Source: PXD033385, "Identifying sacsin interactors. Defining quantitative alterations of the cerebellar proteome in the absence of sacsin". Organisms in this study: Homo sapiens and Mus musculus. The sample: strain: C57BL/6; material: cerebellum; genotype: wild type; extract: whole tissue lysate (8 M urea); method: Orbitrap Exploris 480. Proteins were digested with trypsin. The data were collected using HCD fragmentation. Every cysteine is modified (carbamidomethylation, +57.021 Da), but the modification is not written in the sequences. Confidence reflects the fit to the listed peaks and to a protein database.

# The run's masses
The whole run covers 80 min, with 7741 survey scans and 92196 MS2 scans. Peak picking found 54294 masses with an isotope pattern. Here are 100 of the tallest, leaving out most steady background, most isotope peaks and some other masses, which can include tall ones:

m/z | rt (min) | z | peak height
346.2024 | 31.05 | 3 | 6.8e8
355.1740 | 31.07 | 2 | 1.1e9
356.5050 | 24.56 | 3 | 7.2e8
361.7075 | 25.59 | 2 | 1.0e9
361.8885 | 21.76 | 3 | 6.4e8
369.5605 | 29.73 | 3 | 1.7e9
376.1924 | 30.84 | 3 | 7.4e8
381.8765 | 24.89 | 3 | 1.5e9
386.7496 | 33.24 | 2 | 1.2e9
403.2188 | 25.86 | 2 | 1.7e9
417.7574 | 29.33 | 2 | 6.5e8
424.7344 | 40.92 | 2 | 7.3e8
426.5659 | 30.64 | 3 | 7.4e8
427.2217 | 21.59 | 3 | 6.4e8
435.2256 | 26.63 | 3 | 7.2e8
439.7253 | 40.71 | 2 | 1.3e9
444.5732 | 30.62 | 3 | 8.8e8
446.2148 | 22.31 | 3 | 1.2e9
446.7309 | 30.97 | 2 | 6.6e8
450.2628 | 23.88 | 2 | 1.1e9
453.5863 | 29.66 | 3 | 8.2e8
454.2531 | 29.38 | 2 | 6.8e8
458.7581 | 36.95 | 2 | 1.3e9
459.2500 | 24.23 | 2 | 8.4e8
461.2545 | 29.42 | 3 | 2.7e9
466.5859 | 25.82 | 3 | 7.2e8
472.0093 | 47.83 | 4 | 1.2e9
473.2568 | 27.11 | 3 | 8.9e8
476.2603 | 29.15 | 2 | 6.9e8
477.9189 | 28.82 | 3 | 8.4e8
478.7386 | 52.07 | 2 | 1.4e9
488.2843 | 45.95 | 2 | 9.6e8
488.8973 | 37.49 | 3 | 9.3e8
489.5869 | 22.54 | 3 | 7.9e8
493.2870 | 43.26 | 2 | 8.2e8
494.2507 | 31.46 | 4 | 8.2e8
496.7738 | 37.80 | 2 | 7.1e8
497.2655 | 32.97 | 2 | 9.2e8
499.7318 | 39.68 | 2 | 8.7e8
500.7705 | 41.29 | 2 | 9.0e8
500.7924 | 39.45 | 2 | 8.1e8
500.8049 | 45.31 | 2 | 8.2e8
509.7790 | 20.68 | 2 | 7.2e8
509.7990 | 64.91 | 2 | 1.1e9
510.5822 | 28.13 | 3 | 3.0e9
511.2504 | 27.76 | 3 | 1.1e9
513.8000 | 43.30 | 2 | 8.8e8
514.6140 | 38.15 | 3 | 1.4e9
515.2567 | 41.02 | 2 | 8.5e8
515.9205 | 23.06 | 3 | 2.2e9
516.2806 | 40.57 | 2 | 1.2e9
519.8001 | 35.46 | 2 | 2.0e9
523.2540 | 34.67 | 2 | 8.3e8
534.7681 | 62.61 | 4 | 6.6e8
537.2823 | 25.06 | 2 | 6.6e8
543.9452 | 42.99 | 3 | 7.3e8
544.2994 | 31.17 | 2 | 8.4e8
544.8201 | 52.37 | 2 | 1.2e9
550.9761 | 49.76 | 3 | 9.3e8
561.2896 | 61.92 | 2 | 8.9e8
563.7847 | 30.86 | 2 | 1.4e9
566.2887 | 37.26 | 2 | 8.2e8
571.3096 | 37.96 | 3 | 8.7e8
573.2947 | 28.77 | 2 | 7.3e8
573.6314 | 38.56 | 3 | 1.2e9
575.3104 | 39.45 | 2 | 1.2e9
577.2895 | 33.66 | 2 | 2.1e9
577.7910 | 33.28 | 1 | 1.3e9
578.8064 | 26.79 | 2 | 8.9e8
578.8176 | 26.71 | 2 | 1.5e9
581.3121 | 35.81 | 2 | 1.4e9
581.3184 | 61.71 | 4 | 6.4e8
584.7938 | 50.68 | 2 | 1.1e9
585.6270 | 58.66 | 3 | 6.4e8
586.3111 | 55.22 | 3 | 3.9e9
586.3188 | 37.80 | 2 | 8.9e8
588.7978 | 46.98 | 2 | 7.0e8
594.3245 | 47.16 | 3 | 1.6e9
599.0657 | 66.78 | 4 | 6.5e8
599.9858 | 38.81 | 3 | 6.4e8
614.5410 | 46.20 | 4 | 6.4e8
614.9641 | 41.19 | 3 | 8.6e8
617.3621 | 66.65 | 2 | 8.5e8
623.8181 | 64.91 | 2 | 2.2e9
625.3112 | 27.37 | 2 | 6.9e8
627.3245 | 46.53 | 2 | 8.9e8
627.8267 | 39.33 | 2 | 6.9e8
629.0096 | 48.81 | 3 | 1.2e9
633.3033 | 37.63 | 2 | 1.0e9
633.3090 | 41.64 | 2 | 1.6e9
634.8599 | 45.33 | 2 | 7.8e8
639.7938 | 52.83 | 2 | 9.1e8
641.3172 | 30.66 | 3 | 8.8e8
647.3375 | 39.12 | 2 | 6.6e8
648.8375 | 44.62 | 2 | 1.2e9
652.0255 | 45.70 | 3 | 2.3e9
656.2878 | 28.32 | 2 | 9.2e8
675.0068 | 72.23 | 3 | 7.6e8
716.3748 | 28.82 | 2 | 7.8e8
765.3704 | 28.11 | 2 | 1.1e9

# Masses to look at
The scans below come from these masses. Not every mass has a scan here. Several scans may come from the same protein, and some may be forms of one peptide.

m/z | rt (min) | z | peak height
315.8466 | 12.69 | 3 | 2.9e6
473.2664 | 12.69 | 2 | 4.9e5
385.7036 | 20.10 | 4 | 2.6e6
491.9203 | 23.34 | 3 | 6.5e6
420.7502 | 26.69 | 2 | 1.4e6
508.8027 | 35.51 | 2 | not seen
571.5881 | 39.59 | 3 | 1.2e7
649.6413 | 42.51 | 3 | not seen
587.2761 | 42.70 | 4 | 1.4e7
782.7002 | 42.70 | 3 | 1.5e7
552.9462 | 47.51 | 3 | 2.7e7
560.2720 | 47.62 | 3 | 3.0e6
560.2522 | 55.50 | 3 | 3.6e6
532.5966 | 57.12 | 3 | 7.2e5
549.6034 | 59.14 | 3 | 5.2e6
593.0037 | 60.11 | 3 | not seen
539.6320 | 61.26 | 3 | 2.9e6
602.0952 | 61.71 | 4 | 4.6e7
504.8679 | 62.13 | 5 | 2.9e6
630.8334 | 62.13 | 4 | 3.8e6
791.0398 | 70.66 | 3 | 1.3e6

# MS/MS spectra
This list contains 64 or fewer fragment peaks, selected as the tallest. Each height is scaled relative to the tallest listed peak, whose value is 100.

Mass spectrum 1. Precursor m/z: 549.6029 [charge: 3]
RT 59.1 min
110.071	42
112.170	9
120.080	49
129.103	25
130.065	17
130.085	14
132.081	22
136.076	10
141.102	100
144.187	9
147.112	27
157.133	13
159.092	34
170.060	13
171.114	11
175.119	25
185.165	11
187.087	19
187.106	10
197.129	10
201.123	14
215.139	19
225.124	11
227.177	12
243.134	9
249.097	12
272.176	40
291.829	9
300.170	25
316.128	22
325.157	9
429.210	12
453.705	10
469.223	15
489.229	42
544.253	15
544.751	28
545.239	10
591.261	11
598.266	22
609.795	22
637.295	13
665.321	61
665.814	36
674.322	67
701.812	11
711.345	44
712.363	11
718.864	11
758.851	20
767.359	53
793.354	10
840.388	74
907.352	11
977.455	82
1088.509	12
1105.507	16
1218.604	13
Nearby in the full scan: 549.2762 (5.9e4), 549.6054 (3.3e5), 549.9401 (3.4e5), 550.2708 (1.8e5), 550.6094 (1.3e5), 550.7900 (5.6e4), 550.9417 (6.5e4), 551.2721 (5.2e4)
Peptide call: LWELQHEIEMYR
Est. probability: 99%
Protein: Fatty-acid amide hydrolase 1 (Faah, O08914)
Assignments:
977.455 → y(7)
840.388 → y(6)
674.322 → y(10)^2
665.321 → y(10)-18^2
767.359 → y(11)^2
711.345 → y(5)
110.071 → imm. H
489.229 → y(7)^2
272.176 → a(2)
665.814 → y(10)-17^2
159.092 → imm. W
544.751 → y(8)-17^2
300.170 → b(2)
175.119 → y(1)
316.128 → int. WE
609.795 → y(9)^2
598.266 → y(4)
758.851 → y(11)-17^2
215.139 → int. EL-28
1105.507 → y(8)
469.223 → y(3)
544.253 → y(8)-18^2
1218.604 → y(9)
429.210 → b(3)
225.124 → int. EL-18
136.076 → imm. Y
243.134 → int. EL

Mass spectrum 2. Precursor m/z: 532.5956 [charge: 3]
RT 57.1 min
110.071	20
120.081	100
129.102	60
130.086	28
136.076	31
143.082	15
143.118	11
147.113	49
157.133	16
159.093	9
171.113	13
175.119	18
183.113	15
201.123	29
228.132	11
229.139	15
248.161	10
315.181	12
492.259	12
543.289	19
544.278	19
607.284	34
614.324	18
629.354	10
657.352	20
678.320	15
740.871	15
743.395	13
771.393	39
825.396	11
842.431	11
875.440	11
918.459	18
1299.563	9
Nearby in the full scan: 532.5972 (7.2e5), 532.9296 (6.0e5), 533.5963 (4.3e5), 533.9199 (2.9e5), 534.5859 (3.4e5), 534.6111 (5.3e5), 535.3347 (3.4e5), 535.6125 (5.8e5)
Peptide call: VRACGLNFADLM[Oxidation]GR
Est. probability: 90%
Protein: Synaptic vesicle membrane protein VAT-1 homolog (Vat1, Q62465)
Assignments:
120.081 → b(2)-17^2
771.393 → b(7)
607.284 → y(5)
657.352 → b(6)
543.289 → y(5)-64
918.459 → b(8)
614.324 → y(6)-64
175.119 → y(1)
678.320 → y(6)
743.395 → a(7)
492.259 → y(4)
875.440 → y(8)-64
825.396 → y(7)
629.354 → a(6)

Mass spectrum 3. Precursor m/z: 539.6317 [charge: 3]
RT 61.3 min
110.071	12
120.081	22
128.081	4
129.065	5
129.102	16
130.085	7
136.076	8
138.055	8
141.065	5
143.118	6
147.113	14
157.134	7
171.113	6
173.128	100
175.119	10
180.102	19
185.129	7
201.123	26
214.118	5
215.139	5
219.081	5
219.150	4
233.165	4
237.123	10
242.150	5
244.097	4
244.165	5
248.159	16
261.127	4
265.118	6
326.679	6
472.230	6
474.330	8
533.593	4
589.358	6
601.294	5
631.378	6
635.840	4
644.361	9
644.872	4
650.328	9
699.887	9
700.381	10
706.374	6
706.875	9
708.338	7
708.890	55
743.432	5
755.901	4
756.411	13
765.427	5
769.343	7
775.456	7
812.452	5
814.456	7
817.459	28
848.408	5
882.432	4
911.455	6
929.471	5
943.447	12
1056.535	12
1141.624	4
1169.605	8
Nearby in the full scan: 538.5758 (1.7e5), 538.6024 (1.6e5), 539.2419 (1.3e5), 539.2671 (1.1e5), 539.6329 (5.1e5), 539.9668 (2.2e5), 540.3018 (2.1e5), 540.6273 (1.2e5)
Peptide call: SLEDRVAASVDLITK
Est. probability: 99%
Protein: Fatty acid synthase (Fasn, P19096)
Assignments:
173.128 → a(2)
708.890 → y(13)^2
201.123 → b(2)
248.159 → y(2)
129.102 → y(1)-18
147.113 → y(1)
756.411 → y(14)-18^2
700.381 → y(13)-17^2
699.887 → y(13)-18^2
644.361 → y(12)^2
474.330 → y(4)
130.085 → y(1)-17
775.456 → y(7)
143.118 → int. VA-28
171.113 → int. VA
589.358 → y(5)
911.455 → b(9)-18
242.150 → int. VAA
765.427 → y(14)^2
215.139 → int. IT
601.294 → b(5)
929.471 → b(9)

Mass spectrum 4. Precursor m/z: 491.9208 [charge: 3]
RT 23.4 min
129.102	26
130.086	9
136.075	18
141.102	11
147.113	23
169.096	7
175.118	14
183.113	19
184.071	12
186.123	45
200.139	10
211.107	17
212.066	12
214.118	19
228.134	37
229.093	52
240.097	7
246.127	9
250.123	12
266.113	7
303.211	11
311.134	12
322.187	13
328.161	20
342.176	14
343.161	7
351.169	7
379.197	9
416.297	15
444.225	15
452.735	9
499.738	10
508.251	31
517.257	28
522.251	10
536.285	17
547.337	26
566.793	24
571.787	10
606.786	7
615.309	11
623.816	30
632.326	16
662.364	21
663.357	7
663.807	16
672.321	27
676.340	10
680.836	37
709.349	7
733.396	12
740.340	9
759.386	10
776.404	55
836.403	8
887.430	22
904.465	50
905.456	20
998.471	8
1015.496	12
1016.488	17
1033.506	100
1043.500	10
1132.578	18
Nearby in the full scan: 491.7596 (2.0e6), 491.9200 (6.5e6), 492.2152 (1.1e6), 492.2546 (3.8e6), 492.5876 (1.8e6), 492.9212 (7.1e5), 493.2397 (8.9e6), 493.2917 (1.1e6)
Peptide call: INNVEQNDMLRK
Est. probability: 99%
Protein: Sodium/hydrogen exchanger 7 (Slc9a7, Q8BLV3)
Assignments:
1033.506 → y(8)
776.404 → y(6)
229.093 → int. NN
904.465 → y(7)
186.123 → int. NV-28
228.134 → b(2)
680.836 → y(11)^2
508.251 → y(8)-18^2
623.816 → y(10)^2
517.257 → y(8)^2
672.321 → y(11)-17^2
129.102 → y(1)-18
547.337 → y(4)
566.793 → y(9)^2
147.113 → y(1)
887.430 → y(7)-17
662.364 → y(5)
328.161 → int. NNV
214.118 → int. NV
1132.578 → y(9)
1016.488 → y(8)-17
211.107 → b(2)-17
444.225 → y(7)-17^2
416.297 → y(3)
342.176 → b(3)
1015.496 → y(8)-18
303.211 → y(2)
759.386 → y(6)-17
200.139 → a(2)
130.086 → y(1)-17
452.735 → y(7)^2
343.161 → int. NVE

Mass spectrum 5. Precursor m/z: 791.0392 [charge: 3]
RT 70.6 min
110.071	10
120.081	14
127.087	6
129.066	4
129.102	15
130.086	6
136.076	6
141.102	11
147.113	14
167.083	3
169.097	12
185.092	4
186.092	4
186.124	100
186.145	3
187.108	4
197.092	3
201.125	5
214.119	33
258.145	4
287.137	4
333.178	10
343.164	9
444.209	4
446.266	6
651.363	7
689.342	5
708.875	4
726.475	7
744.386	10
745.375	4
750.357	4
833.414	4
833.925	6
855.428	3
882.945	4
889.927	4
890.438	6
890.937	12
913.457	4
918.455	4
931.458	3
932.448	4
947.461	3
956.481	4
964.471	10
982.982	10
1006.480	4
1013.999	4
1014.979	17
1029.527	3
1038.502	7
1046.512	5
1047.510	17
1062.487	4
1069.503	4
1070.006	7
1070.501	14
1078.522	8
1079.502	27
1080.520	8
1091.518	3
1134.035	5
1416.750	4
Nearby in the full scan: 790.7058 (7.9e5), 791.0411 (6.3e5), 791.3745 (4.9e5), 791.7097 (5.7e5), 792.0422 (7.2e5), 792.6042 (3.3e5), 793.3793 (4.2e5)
Peptide call: NVETM[Dioxidation]NYADIERTINELGEK
Est. probability: 90%
Protein: Dihydrolipoyllysine-residue succinyltransferase component of 2-oxoglutarate dehydrogenase complex, mitochondrial (Dlst, Q9D2G2)
Assignments:
186.124 → a(2)
214.119 → b(2)
1079.502 → y(18)^2
1014.979 → y(17)^2
129.102 → y(1)-18
147.113 → y(1)
1070.501 → y(18)-18^2
744.386 → y(13)^2
333.178 → y(3)
964.471 → y(16)^2
343.164 → b(3)
651.363 → y(11)^2
136.076 → imm. Y
130.086 → y(1)-17
446.266 → y(4)
689.342 → y(6)
1006.480 → y(17)-17^2
258.145 → y(2)-18
708.875 → y(12)^2
882.945 → y(15)^2
444.209 → b(4)
1416.750 → y(12)
197.092 → b(2)-17

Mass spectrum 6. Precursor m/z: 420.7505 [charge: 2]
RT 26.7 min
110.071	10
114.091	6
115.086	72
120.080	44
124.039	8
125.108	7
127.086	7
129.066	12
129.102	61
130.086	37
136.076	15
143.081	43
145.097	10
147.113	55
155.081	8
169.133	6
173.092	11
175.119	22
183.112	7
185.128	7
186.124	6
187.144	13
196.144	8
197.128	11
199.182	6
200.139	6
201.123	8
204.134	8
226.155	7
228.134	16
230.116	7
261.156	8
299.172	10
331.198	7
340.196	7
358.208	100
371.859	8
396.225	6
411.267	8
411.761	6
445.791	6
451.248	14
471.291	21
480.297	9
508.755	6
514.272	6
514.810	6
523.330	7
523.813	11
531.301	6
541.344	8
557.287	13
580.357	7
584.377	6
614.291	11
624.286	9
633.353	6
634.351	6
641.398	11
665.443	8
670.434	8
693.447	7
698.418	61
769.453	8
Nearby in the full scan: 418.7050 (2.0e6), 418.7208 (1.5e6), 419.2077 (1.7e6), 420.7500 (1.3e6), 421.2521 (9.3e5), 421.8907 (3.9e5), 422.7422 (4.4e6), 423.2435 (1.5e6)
Peptide call: AAGGLLPGGK
Est. probability: 99%
Protein: Striatin-interacting protein 1 (Strip1, Q8C079)
Assignments:
358.208 → y(4)
115.086 → a(2)
129.102 → y(1)-18
698.418 → y(8)
147.113 → y(1)
143.081 → b(2)
130.086 → y(1)-17
471.291 → y(5)
228.134 → int. GGL
129.066 → int. AG
641.398 → y(7)
299.172 → int. AGGL
204.134 → y(2)
769.453 → y(9)
155.081 → int. PG
261.156 → y(3)
340.196 → y(4)-18
127.086 → int. PG-28
186.124 → y(2)-18
584.377 → y(6)

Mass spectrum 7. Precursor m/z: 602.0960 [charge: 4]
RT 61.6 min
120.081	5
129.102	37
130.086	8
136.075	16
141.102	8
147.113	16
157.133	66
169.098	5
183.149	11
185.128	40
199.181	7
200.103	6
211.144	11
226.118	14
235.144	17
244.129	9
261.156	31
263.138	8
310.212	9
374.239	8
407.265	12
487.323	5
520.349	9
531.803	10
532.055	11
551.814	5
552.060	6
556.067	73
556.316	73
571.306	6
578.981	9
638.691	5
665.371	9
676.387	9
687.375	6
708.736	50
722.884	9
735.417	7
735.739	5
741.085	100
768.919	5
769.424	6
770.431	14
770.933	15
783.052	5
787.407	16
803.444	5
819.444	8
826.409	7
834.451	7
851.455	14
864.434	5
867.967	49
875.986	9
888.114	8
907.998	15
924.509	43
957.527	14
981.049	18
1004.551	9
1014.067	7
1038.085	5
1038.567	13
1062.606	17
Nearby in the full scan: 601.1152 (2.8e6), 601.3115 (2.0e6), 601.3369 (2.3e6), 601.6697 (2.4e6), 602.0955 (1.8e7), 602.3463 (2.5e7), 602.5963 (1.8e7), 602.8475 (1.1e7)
Peptide call: LAPPLVIKEDEIRESVEIINK
Est. probability: 99%
Protein: Ornithine aminotransferase, mitochondrial (Oat, P29758)
Assignments:
741.085 → y(19)^3
556.316 → y(19)^4 isotope
556.067 → y(19)^4
157.133 → a(2)
708.736 → y(18)^3
185.128 → b(2)
129.102 → y(1)-18
261.156 → y(2)
1062.606 → y(18)^2
147.113 → y(1)
787.407 → y(13)^2
907.998 → y(15)^2
851.455 → y(14)^2
957.527 → y(16)^2
407.265 → int. PPLV
211.144 → int. PL
183.149 → int. PL-28
532.055 → y(18)^4 isotope
531.803 → y(18)^4
520.349 → int. PPLVI
310.212 → int. PLV
665.371 → y(11)^2
722.884 → y(12)^2
244.129 → y(2)-17
676.387 → y(17)^3
374.239 → y(3)
141.102 → int. AP-28
130.086 → y(1)-17
1014.067 → y(17)^2
487.323 → y(4)
169.098 → int. AP
638.691 → y(16)^3

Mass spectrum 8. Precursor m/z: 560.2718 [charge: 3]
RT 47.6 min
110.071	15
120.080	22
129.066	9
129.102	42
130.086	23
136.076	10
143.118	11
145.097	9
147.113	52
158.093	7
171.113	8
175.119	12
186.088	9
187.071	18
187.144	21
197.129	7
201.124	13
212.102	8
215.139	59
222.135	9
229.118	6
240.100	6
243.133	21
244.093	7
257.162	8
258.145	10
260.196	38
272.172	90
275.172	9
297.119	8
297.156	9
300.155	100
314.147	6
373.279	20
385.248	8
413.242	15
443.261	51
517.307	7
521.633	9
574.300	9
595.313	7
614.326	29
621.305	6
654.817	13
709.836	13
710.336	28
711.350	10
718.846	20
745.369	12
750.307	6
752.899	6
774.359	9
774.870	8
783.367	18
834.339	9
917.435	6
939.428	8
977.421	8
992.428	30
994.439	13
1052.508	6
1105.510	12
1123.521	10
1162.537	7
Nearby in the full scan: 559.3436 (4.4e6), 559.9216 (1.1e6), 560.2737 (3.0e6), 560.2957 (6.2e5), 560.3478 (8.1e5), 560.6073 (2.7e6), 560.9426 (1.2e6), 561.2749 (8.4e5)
Peptide call: LEQGQAIDDLMPAQK and a sodium ion in place of a proton (+21.982 Da), position not fixed by the fragments
Est. probability: 90%
Protein: Creatine kinase B-type (Ckb, Q04447)
Assignments:
300.155 → int. AID
215.139 → a(2)
147.113 → y(1)
443.261 → y(4)
129.102 → y(1)-18
992.428 → b(9)
710.336 → y(13)-17^2
130.086 → y(1)-17
243.133 → b(2)
718.846 → y(13)^2
783.367 → y(14)^2
654.817 → y(12)^2
709.836 → y(13)-18^2
1105.510 → b(10)
258.145 → y(2)-17
275.172 → y(2)
297.156 → int. PAQ
774.359 → y(14)-18^2
574.300 → y(5)
222.135 → y(4)^2
939.428 → y(8)
257.162 → y(2)-18
1052.508 → y(9)
314.147 → int. QGQ

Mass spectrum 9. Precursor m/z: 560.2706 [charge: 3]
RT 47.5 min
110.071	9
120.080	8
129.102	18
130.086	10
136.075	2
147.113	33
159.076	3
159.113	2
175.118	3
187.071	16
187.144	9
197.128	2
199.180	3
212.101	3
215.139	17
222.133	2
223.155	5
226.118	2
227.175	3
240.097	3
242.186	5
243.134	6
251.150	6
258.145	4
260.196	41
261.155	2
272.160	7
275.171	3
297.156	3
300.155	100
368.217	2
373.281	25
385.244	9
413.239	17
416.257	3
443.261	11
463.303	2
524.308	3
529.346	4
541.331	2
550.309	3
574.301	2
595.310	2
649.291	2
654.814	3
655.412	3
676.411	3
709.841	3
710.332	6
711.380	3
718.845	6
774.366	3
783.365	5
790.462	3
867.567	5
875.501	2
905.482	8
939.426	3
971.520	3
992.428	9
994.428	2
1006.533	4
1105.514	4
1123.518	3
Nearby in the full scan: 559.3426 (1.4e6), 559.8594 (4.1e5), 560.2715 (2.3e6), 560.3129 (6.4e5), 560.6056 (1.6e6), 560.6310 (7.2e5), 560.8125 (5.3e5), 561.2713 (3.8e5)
The same precursor as scan 8 and at about the same time. Shared peaks include that scan's y(2), y(4), y(4)^2, y(5), y(8), y(12)^2, y(13)^2 and y(14)^2.
Peptide call: LEQGQAIDDLMPAQK with a sodium ion in place of a proton (+21.982 Da) (unlocalised)
Est. probability: 90%
Protein: Creatine kinase B-type (Ckb, Q04447)
Assignments:
300.155 → int. AID
147.113 → y(1)
129.102 → y(1)-18
215.139 → a(2)
443.261 → y(4)
130.086 → y(1)-17
992.428 → b(9)
718.845 → y(13)^2
710.332 → y(13)-17^2
243.134 → b(2)
783.365 → y(14)^2
1105.514 → b(10)
258.145 → y(2)-17
654.814 → y(12)^2
709.841 → y(13)-18^2
297.156 → int. PAQ
774.366 → y(14)-18^2
939.426 → y(8)
275.171 → y(2)
574.301 → y(5)
222.133 → y(4)^2

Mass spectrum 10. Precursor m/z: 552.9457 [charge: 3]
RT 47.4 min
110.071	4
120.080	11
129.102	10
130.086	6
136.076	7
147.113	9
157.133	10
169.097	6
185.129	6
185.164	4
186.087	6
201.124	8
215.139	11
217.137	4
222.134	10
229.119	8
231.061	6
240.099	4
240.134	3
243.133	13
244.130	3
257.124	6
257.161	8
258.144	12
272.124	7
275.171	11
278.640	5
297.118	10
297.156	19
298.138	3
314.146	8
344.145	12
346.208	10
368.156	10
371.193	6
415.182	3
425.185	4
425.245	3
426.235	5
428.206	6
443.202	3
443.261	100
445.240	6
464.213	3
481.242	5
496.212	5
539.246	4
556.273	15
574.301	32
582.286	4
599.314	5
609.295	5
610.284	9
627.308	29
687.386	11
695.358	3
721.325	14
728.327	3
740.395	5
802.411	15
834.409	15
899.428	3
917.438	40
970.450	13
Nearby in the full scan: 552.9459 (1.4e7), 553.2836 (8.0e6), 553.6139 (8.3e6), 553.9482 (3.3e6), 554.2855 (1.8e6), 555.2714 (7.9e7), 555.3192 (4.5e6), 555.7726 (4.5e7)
Compared with scan 9, this peptide measures about 21.97 Da lighter. Recurring here: that scan's b(2), y(1), y(2), y(4), y(4)^2 and y(5). Moved by the same mass: that scan's b(9) to 970.450, y(8) to 917.438.
Peptide call: LEQGQAIDDLMPAQK
Est. probability: 99%
Protein: Creatine kinase B-type (Ckb, Q04447)
Assignments:
443.261 → y(4)
917.438 → y(8)
574.301 → y(5)
627.308 → b(6)
297.156 → int. PAQ
802.411 → y(7)
556.273 → b(5)
243.133 → b(2)
970.450 → b(9)
344.145 → int. IDD
258.144 → y(2)-17
687.386 → y(6)
275.171 → y(2)
215.139 → a(2)
157.133 → int. AI-28
222.134 → y(4)^2
346.208 → y(3)
129.102 → y(1)-18
147.113 → y(1)
610.284 → b(6)-17
229.119 → int. ID
314.146 → int. QGQ
257.161 → y(2)-18
201.124 → int. ID-28
169.097 → int. PA
185.129 → int. AI
186.087 → int. QG
371.193 → b(3)
231.061 → int. DD
130.086 → y(1)-17
257.124 → int. GQA
609.295 → b(6)-18
426.235 → y(4)-17
740.395 → b(7)
599.314 → a(6)
539.246 → b(5)-17
899.428 → y(8)-18
415.182 → int. AIDD

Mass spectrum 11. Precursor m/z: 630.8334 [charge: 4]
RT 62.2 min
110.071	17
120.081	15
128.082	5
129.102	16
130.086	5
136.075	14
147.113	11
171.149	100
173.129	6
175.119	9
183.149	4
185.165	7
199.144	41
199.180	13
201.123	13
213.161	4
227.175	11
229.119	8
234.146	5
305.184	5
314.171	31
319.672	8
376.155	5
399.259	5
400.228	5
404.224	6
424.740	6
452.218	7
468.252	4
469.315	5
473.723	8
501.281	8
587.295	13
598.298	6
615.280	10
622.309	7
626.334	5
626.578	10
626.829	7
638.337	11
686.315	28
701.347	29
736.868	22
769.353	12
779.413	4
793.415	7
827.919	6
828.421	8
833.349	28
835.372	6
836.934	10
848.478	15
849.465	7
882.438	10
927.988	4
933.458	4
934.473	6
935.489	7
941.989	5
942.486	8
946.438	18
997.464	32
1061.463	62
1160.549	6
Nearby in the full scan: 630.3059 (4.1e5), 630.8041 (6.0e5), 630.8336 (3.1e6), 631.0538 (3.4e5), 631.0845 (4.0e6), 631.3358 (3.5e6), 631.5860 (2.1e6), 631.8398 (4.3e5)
Peptide call: RRGIEFPMADLDALSPIHTPQR
Est. probability: 90%
Protein: TOM1-like protein 2 (Tom1l2, Q5SRX1)
Assignments:
701.347 → b(12)^2
736.868 → b(13)^2
110.071 → imm. H
848.478 → y(7)
120.081 → imm. F
587.295 → b(10)^2
638.337 → y(5)
836.934 → b(15)^2
626.578 → p-17^4
175.119 → y(1)
828.421 → b(15)-17^2
319.672 → y(5)^2
942.486 → b(17)^2 isotope
501.281 → y(4)
935.489 → y(8)
793.415 → b(14)^2
626.829 → p-17^4 isotope
424.740 → y(7)^2
827.919 → b(15)-18^2
400.228 → y(3)
941.989 → b(17)^2
626.334 → p-18^4
468.252 → y(8)^2

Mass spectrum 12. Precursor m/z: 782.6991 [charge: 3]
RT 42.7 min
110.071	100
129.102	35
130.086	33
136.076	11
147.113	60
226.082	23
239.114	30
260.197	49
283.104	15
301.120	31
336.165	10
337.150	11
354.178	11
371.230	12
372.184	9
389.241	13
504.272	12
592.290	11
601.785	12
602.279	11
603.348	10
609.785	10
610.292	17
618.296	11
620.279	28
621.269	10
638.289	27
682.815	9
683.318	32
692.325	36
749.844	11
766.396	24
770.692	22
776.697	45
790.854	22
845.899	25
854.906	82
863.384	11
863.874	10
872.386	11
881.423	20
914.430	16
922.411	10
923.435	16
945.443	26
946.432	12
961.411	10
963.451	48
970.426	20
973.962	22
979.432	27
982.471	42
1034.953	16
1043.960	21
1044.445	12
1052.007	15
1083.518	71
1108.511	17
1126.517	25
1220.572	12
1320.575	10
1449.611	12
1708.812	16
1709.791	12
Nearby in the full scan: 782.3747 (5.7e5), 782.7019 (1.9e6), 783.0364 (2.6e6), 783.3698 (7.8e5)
Peptide call: ENGVTHPIDYHTTDYVDEIK
Est. probability: 99%
Protein: Synaptic vesicle membrane protein VAT-1 homolog (Vat1, Q62465)
Assignments:
110.071 → imm. H
854.906 → y(14)^2
1083.518 → y(9)
147.113 → y(1)
260.197 → y(2)
963.451 → b(9)
776.697 → p-18^3
982.471 → y(8)
692.325 → y(11)^2
129.102 → y(1)-18
130.086 → y(1)-17
683.318 → y(11)-18^2
239.114 → int. TH
620.279 → b(6)-18
979.432 → b(17)^2
638.289 → b(6)
945.443 → b(9)-18
845.899 → y(14)-18^2
1126.517 → b(10)
766.396 → y(6)
226.082 → b(2)-18
973.962 → y(16)^2
790.854 → b(14)^2
1043.960 → b(18)^2
970.426 → b(17)-18^2
881.423 → y(7)
610.292 → a(6)
1108.511 → b(10)-18
1034.953 → b(18)-18^2
914.430 → y(15)-18^2
923.435 → y(15)^2
1708.812 → y(14)
283.104 → b(3)-18
1052.007 → y(18)^2
389.241 → y(3)
601.785 → y(10)-18^2
371.230 → y(3)-18
946.432 → b(9)-17
504.272 → y(4)
1220.572 → y(10)
136.076 → imm. Y
872.386 → b(15)^2
863.384 → b(15)-18^2
602.279 → y(10)-17^2
749.844 → y(12)^2
863.874 → b(15)-17^2
336.165 → int. THP
621.269 → b(6)-17
682.815 → b(12)^2

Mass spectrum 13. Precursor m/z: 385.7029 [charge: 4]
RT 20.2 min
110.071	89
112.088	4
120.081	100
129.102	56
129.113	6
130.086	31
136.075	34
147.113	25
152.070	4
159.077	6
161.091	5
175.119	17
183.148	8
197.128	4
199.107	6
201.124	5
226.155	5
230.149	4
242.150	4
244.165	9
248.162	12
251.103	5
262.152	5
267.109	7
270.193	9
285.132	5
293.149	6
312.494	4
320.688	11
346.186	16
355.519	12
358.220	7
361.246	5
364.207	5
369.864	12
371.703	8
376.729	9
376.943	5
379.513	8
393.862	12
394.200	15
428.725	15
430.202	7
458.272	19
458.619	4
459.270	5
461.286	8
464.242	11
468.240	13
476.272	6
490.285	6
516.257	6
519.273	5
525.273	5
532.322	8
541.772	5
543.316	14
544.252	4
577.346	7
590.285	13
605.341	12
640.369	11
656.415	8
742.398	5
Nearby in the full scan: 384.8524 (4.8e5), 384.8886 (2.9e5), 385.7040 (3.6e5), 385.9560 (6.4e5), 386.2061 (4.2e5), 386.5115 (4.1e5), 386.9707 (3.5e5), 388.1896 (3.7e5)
Peptide call: RLTSFHNAHDLTK
Est. probability: 90%
Protein: Cohesin subunit SA-1 (Stag1, Q9D3E6)
Assignments:
120.081 → imm. F
110.071 → imm. H
129.102 → y(1)-18
130.086 → y(1)-17
147.113 → y(1)
458.272 → b(4)
394.200 → b(10)^3 isotope
428.725 → b(7)^2
468.240 → y(8)^2
590.285 → b(10)^2
393.862 → b(10)^3
605.341 → b(5)
355.519 → b(9)^3
248.162 → y(2)
464.242 → b(8)^2
270.193 → b(2)
371.703 → b(6)^2
577.346 → a(5)
293.149 → y(10)^4
476.272 → y(4)
129.113 → a(1)
541.772 → y(9)^2
742.398 → b(6)
361.246 → y(3)
112.088 → imm. R-17
312.494 → y(8)^3
230.149 → y(2)-18

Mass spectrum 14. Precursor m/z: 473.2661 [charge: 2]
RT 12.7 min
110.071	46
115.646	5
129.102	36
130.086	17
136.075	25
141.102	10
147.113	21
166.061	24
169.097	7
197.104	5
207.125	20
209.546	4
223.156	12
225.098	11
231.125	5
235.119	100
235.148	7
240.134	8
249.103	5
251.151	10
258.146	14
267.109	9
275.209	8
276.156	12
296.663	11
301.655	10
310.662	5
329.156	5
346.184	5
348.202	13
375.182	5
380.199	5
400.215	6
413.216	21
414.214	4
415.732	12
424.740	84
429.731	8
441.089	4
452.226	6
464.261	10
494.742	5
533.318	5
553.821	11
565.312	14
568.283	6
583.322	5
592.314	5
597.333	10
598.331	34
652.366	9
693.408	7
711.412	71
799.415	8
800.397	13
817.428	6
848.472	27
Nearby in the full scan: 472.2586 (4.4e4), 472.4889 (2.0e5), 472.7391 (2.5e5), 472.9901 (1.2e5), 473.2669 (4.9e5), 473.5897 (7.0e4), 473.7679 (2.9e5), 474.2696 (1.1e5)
Peptide call: PHLGKHEK
Est. probability: 99%
Protein: Creatine kinase B-type (Ckb, Q04447)
Assignments:
235.119 → b(2)
424.740 → y(7)^2
711.412 → y(6)
110.071 → imm. H
129.102 → y(1)-18
598.331 → y(5)
848.472 → y(7)
147.113 → y(1)
413.216 → y(3)
207.125 → a(2)
130.086 → y(1)-17
258.146 → y(2)-18
348.202 → b(3)
415.732 → y(7)-18^2
276.156 → y(2)
223.156 → int. HL-28
251.151 → int. HL
464.261 → p-18^2
267.109 → int. HE
652.366 → b(6)-18
799.415 → b(7)
693.408 → y(6)-18
452.226 → int. GKHE
400.215 → b(7)^2
533.318 → b(5)

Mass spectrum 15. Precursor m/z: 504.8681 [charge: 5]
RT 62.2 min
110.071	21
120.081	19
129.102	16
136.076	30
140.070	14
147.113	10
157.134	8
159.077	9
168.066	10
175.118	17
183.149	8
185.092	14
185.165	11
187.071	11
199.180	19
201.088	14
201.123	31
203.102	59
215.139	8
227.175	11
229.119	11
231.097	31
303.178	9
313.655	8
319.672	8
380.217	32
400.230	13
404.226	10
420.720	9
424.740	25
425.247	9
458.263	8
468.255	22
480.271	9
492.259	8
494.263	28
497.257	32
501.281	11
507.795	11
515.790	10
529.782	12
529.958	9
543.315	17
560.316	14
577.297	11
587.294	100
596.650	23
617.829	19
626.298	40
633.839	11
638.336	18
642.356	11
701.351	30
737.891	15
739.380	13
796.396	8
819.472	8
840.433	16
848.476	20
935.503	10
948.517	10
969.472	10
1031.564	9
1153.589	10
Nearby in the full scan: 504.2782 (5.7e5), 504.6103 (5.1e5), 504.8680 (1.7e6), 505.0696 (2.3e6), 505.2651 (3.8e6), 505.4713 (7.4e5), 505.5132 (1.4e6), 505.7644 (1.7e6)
The same neutral mass as scan 11, in a different charge state and at about the same time. Recurring here: scan 11's y(3), y(4), y(5), y(5)^2, y(7), y(7)^2, y(8) and y(8)^2.
Peptide call: RRGIEFPMADLDALSPIHTPQR
Est. probability: 99%
Protein: TOM1-like protein 2 (Tom1l2, Q5SRX1)
Assignments:
587.294 → b(10)^2
380.217 → b(6)^2
201.123 → int. LS
701.351 → b(12)^2
494.263 → b(8)^2
424.740 → y(7)^2
468.255 → y(8)^2
110.071 → imm. H
848.476 → y(7)
120.081 → imm. F
617.829 → y(11)^2
638.336 → y(5)
175.118 → y(1)
560.316 → y(10)^2
185.092 → int. SP
400.230 → y(3)
529.782 → b(9)^2
501.281 → y(4)
229.119 → int. DL
187.071 → int. AD
935.503 → y(8)
515.790 → y(9)-18^2
303.178 → y(2)
159.077 → int. AD-28
1031.564 → y(9)-17
319.672 → y(5)^2

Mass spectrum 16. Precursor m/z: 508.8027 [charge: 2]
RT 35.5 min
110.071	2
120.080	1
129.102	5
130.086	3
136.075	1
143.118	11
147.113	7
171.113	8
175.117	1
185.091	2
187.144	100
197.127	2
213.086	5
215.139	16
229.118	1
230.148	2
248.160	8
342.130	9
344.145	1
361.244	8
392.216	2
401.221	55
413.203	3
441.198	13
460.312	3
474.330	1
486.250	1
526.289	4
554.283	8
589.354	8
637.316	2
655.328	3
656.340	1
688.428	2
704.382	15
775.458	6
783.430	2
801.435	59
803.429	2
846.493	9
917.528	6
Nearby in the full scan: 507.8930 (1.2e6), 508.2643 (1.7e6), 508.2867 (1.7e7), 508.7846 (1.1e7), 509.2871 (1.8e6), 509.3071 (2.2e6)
Compared with scan 3, the neutral mass is about 600.28 Da lighter. The peaks in common include that scan's y(1), y(2), y(4), y(5) and y(7).
Peptide call: VAASVDLITK
Est. probability: 99%
Protein: Fatty acid synthase (Fasn, P19096)
Assignments:
143.118 → a(2)
846.493 → y(8)
589.354 → y(5)
248.160 → y(2)
361.244 → y(3)
171.113 → b(2)
147.113 → y(1)
917.528 → y(9)
775.458 → y(7)
129.102 → y(1)-18
130.086 → y(1)-17
230.148 → y(2)-18
688.428 → y(6)
474.330 → y(4)

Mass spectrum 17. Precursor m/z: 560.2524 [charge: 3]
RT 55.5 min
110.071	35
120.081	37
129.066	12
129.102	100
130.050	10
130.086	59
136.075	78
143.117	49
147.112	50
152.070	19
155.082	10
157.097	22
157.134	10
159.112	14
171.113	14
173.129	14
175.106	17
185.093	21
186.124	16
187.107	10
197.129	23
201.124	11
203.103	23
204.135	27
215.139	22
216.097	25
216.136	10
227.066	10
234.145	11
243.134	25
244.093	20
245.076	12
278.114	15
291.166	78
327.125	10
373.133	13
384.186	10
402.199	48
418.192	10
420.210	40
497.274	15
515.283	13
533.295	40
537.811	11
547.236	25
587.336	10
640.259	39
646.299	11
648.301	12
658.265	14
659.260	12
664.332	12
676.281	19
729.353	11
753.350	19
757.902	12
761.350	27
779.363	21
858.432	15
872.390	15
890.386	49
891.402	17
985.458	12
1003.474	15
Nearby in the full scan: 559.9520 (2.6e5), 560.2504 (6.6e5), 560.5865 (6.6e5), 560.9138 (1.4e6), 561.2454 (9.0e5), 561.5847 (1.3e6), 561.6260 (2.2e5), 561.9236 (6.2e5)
Peptide call: TTTNEELE[Dehydrated]DMLESGK
Est. probability: 50%
Lower-ranked matches: TTTNEELED[Dehydrated]MLESGK (35%)
The doubt is over which residue is modified.
Protein: Syntaxin-1B (Stx1b, P61264)
Assignments (top candidate):
129.102 → y(1)-18
291.166 → y(3)
130.086 → y(1)-17
147.112 → y(1)
890.386 → y(8)
402.199 → y(4)-18
420.210 → y(4)
533.295 → y(5)
204.135 → y(2)
761.350 → y(7)-18
547.236 → b(5)
243.134 → int. EL
216.097 → int. TN
203.103 → b(2)
215.139 → int. EL-28
185.093 → b(2)-18
779.363 → y(7)
244.093 → int. NE
676.281 → b(6)
175.106 → a(2)
186.124 → y(2)-18
1003.474 → y(9)
872.390 → y(8)-18
658.265 → b(6)-18
373.133 → int. NEE
515.283 → y(5)-18
659.260 → b(6)-17
664.332 → y(6)
985.458 → y(9)-18
227.066 → int. E[Dehydrated]D
187.107 → y(2)-17
418.192 → b(4)

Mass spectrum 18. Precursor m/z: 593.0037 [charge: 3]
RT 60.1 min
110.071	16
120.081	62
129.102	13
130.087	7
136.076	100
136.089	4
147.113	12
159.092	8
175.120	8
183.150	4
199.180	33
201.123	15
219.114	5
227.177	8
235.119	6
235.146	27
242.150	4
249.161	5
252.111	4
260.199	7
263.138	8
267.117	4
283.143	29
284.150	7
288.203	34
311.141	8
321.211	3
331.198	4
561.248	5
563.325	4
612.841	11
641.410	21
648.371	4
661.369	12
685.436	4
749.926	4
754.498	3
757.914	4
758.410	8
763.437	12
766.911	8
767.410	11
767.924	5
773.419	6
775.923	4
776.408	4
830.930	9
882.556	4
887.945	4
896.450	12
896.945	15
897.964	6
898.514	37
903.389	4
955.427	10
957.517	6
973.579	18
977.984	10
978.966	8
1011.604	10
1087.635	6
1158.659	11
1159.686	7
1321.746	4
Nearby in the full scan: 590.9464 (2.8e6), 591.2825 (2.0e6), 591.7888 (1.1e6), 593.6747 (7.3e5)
Peptide call: LLQTPHNPISLAMTLK
Est. probability: 99%
Protein: O-phosphoseryl-tRNA(Sec) selenium transferase (Sepsecs, Q6P6M7)
Assignments:
199.180 → a(2)
973.579 → y(9)
110.071 → imm. H
129.102 → y(1)-18
763.437 → y(7)
661.369 → y(12)^2
147.113 → y(1)
612.841 → y(11)^2
767.410 → y(14)-17^2
766.911 → y(14)-18^2
227.177 → b(2)
130.087 → y(1)-17
260.199 → y(2)
1087.635 → y(10)
1321.746 → y(12)
563.325 → y(5)
775.923 → y(14)^2

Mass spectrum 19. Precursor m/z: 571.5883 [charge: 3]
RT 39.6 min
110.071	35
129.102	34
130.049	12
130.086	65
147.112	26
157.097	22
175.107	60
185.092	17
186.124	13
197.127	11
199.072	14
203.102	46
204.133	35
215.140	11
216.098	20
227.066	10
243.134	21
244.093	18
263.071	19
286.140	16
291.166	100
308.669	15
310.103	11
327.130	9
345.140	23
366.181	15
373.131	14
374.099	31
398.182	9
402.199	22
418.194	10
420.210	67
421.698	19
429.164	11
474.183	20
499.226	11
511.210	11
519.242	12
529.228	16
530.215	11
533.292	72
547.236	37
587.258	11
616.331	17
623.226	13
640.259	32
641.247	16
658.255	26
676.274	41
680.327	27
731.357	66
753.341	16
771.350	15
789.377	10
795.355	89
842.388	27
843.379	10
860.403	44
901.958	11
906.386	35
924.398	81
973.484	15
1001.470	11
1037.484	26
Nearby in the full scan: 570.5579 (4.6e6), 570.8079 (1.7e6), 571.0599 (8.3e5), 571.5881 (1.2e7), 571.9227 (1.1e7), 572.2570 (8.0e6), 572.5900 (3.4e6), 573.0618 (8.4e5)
Peptide call: TTTNEELEDM[Oxidation]LESGK
Est. probability: 99%
Protein: Syntaxin-1B (Stx1b, P61264)
Assignments:
291.166 → y(3)
795.355 → y(7)
924.398 → y(8)
533.292 → y(5)
420.210 → y(4)
731.357 → y(7)-64
130.086 → y(1)-17
175.107 → a(2)
203.102 → b(2)
860.403 → y(8)-64
676.274 → b(6)
547.236 → b(5)
204.133 → y(2)
906.386 → y(8)-18
129.102 → y(1)-18
680.327 → y(6)
147.112 → y(1)
1037.484 → y(9)
345.140 → int. TNE
402.199 → y(4)-18
243.134 → int. EL
216.098 → int. TN
474.183 → int. TNEE
263.071 → int. DM[Oxidation]
244.093 → int. NE
616.331 → y(6)-64
185.092 → b(2)-18
286.140 → b(3)-18
529.228 → b(5)-18
973.484 → y(9)-64
771.350 → b(7)-18
366.181 → y(7)-64^2
186.124 → y(2)-18
519.242 → y(9)^2
215.140 → int. EL-28
530.215 → b(5)-17
418.194 → b(4)
327.130 → int. TNE-18
398.182 → y(7)^2

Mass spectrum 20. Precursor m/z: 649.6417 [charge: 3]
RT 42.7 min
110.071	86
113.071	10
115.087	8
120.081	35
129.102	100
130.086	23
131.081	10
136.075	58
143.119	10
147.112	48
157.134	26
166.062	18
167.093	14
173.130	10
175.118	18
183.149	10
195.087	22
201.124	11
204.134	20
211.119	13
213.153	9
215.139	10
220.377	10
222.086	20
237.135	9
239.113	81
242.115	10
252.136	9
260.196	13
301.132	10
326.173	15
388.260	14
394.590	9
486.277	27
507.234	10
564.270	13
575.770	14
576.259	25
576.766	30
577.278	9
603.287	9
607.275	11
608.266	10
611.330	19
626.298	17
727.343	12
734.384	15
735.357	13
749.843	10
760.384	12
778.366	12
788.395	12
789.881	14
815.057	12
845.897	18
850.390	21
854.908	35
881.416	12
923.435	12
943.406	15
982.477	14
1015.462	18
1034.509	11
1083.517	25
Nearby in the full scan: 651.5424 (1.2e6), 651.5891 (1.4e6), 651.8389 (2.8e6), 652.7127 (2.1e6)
Compared with scan 12, the neutral mass is about 399.17 Da lighter. The peaks in common include scan 12's y(1), y(2), y(7), y(8), y(9), y(12)^2, y(14)^2 and y(15)^2. Moved by the same mass: scan 12's b(6) to 239.113 (b(2) here), b(9) to 564.270 (b(5) here), b(10) to 727.343 (b(6) here).
Peptide call: THPIDYHTTDYVDEIK
Est. probability: 99%
Protein: Synaptic vesicle membrane protein VAT-1 homolog (Vat1, Q62465)
Assignments:
129.102 → y(1)-18
110.071 → imm. H
239.113 → b(2)
136.075 → imm. Y
147.112 → y(1)
854.908 → y(14)^2
1083.517 → y(9)
130.086 → y(1)-17
845.897 → y(14)-18^2
326.173 → int. PID
982.477 → y(8)
211.119 → a(2)
564.270 → b(5)
260.196 → y(2)
923.435 → y(15)^2
727.343 → b(6)
881.416 → y(7)
749.843 → y(12)^2

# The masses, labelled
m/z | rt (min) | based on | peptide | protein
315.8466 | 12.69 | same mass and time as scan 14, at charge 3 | PHLGKHEK | Ckb
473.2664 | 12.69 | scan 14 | PHLGKHEK | Ckb
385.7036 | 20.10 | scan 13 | RLTSFHNAHDLTK | Stag1
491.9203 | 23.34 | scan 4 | INNVEQNDMLRK | Slc9a7
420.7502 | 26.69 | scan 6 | AAGGLLPGGK | Strip1
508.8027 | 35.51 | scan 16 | VAASVDLITK | Fasn
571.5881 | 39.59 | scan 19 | TTTNEELEDM[Oxidation]LESGK | Stx1b
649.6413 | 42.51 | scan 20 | THPIDYHTTDYVDEIK | Vat1
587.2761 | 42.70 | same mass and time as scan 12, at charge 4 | ENGVTHPIDYHTTDYVDEIK | Vat1
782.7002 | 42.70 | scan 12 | ENGVTHPIDYHTTDYVDEIK | Vat1
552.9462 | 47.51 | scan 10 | LEQGQAIDDLMPAQK | Ckb
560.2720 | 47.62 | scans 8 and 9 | LEQGQAIDDLMPAQK and a sodium ion in place of a proton (+21.982 Da), position not fixed by the fragments | Ckb
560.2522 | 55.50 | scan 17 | TTTNEELE[Dehydrated]DMLESGK (site uncertain) | Stx1b
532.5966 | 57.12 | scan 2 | VRACGLNFADLM[Oxidation]GR | Vat1
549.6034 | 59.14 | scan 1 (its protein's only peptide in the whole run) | LWELQHEIEMYR | Faah (rests on one peptide)
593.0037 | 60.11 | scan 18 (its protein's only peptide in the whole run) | LLQTPHNPISLAMTLK | Sepsecs (rests on one peptide)
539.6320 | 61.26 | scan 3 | SLEDRVAASVDLITK | Fasn
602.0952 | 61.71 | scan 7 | LAPPLVIKEDEIRESVEIINK | Oat
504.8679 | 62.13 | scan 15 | RRGIEFPMADLDALSPIHTPQR | Tom1l2
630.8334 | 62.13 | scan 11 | RRGIEFPMADLDALSPIHTPQR | Tom1l2
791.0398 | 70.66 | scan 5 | NVETM[Dioxidation]NYADIERTINELGEK | Dlst

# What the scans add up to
- Scans 2, 12 and 20: 3 peptides of Synaptic vesicle membrane protein VAT-1 homolog (Vat1, Q62465). These scans cover residues 96-109 and 244-263 of its 406 residues.
- Scans 3 and 16: 2 peptides of Fatty acid synthase (Fasn, P19096). These scans cover residues 2385-2399 of its 2504 residues.
- Scans 8, 9, 10 and 14: 2 peptides of Creatine kinase B-type (Ckb, Q04447). These scans cover residues 300-307 and 367-381 of its 381 residues.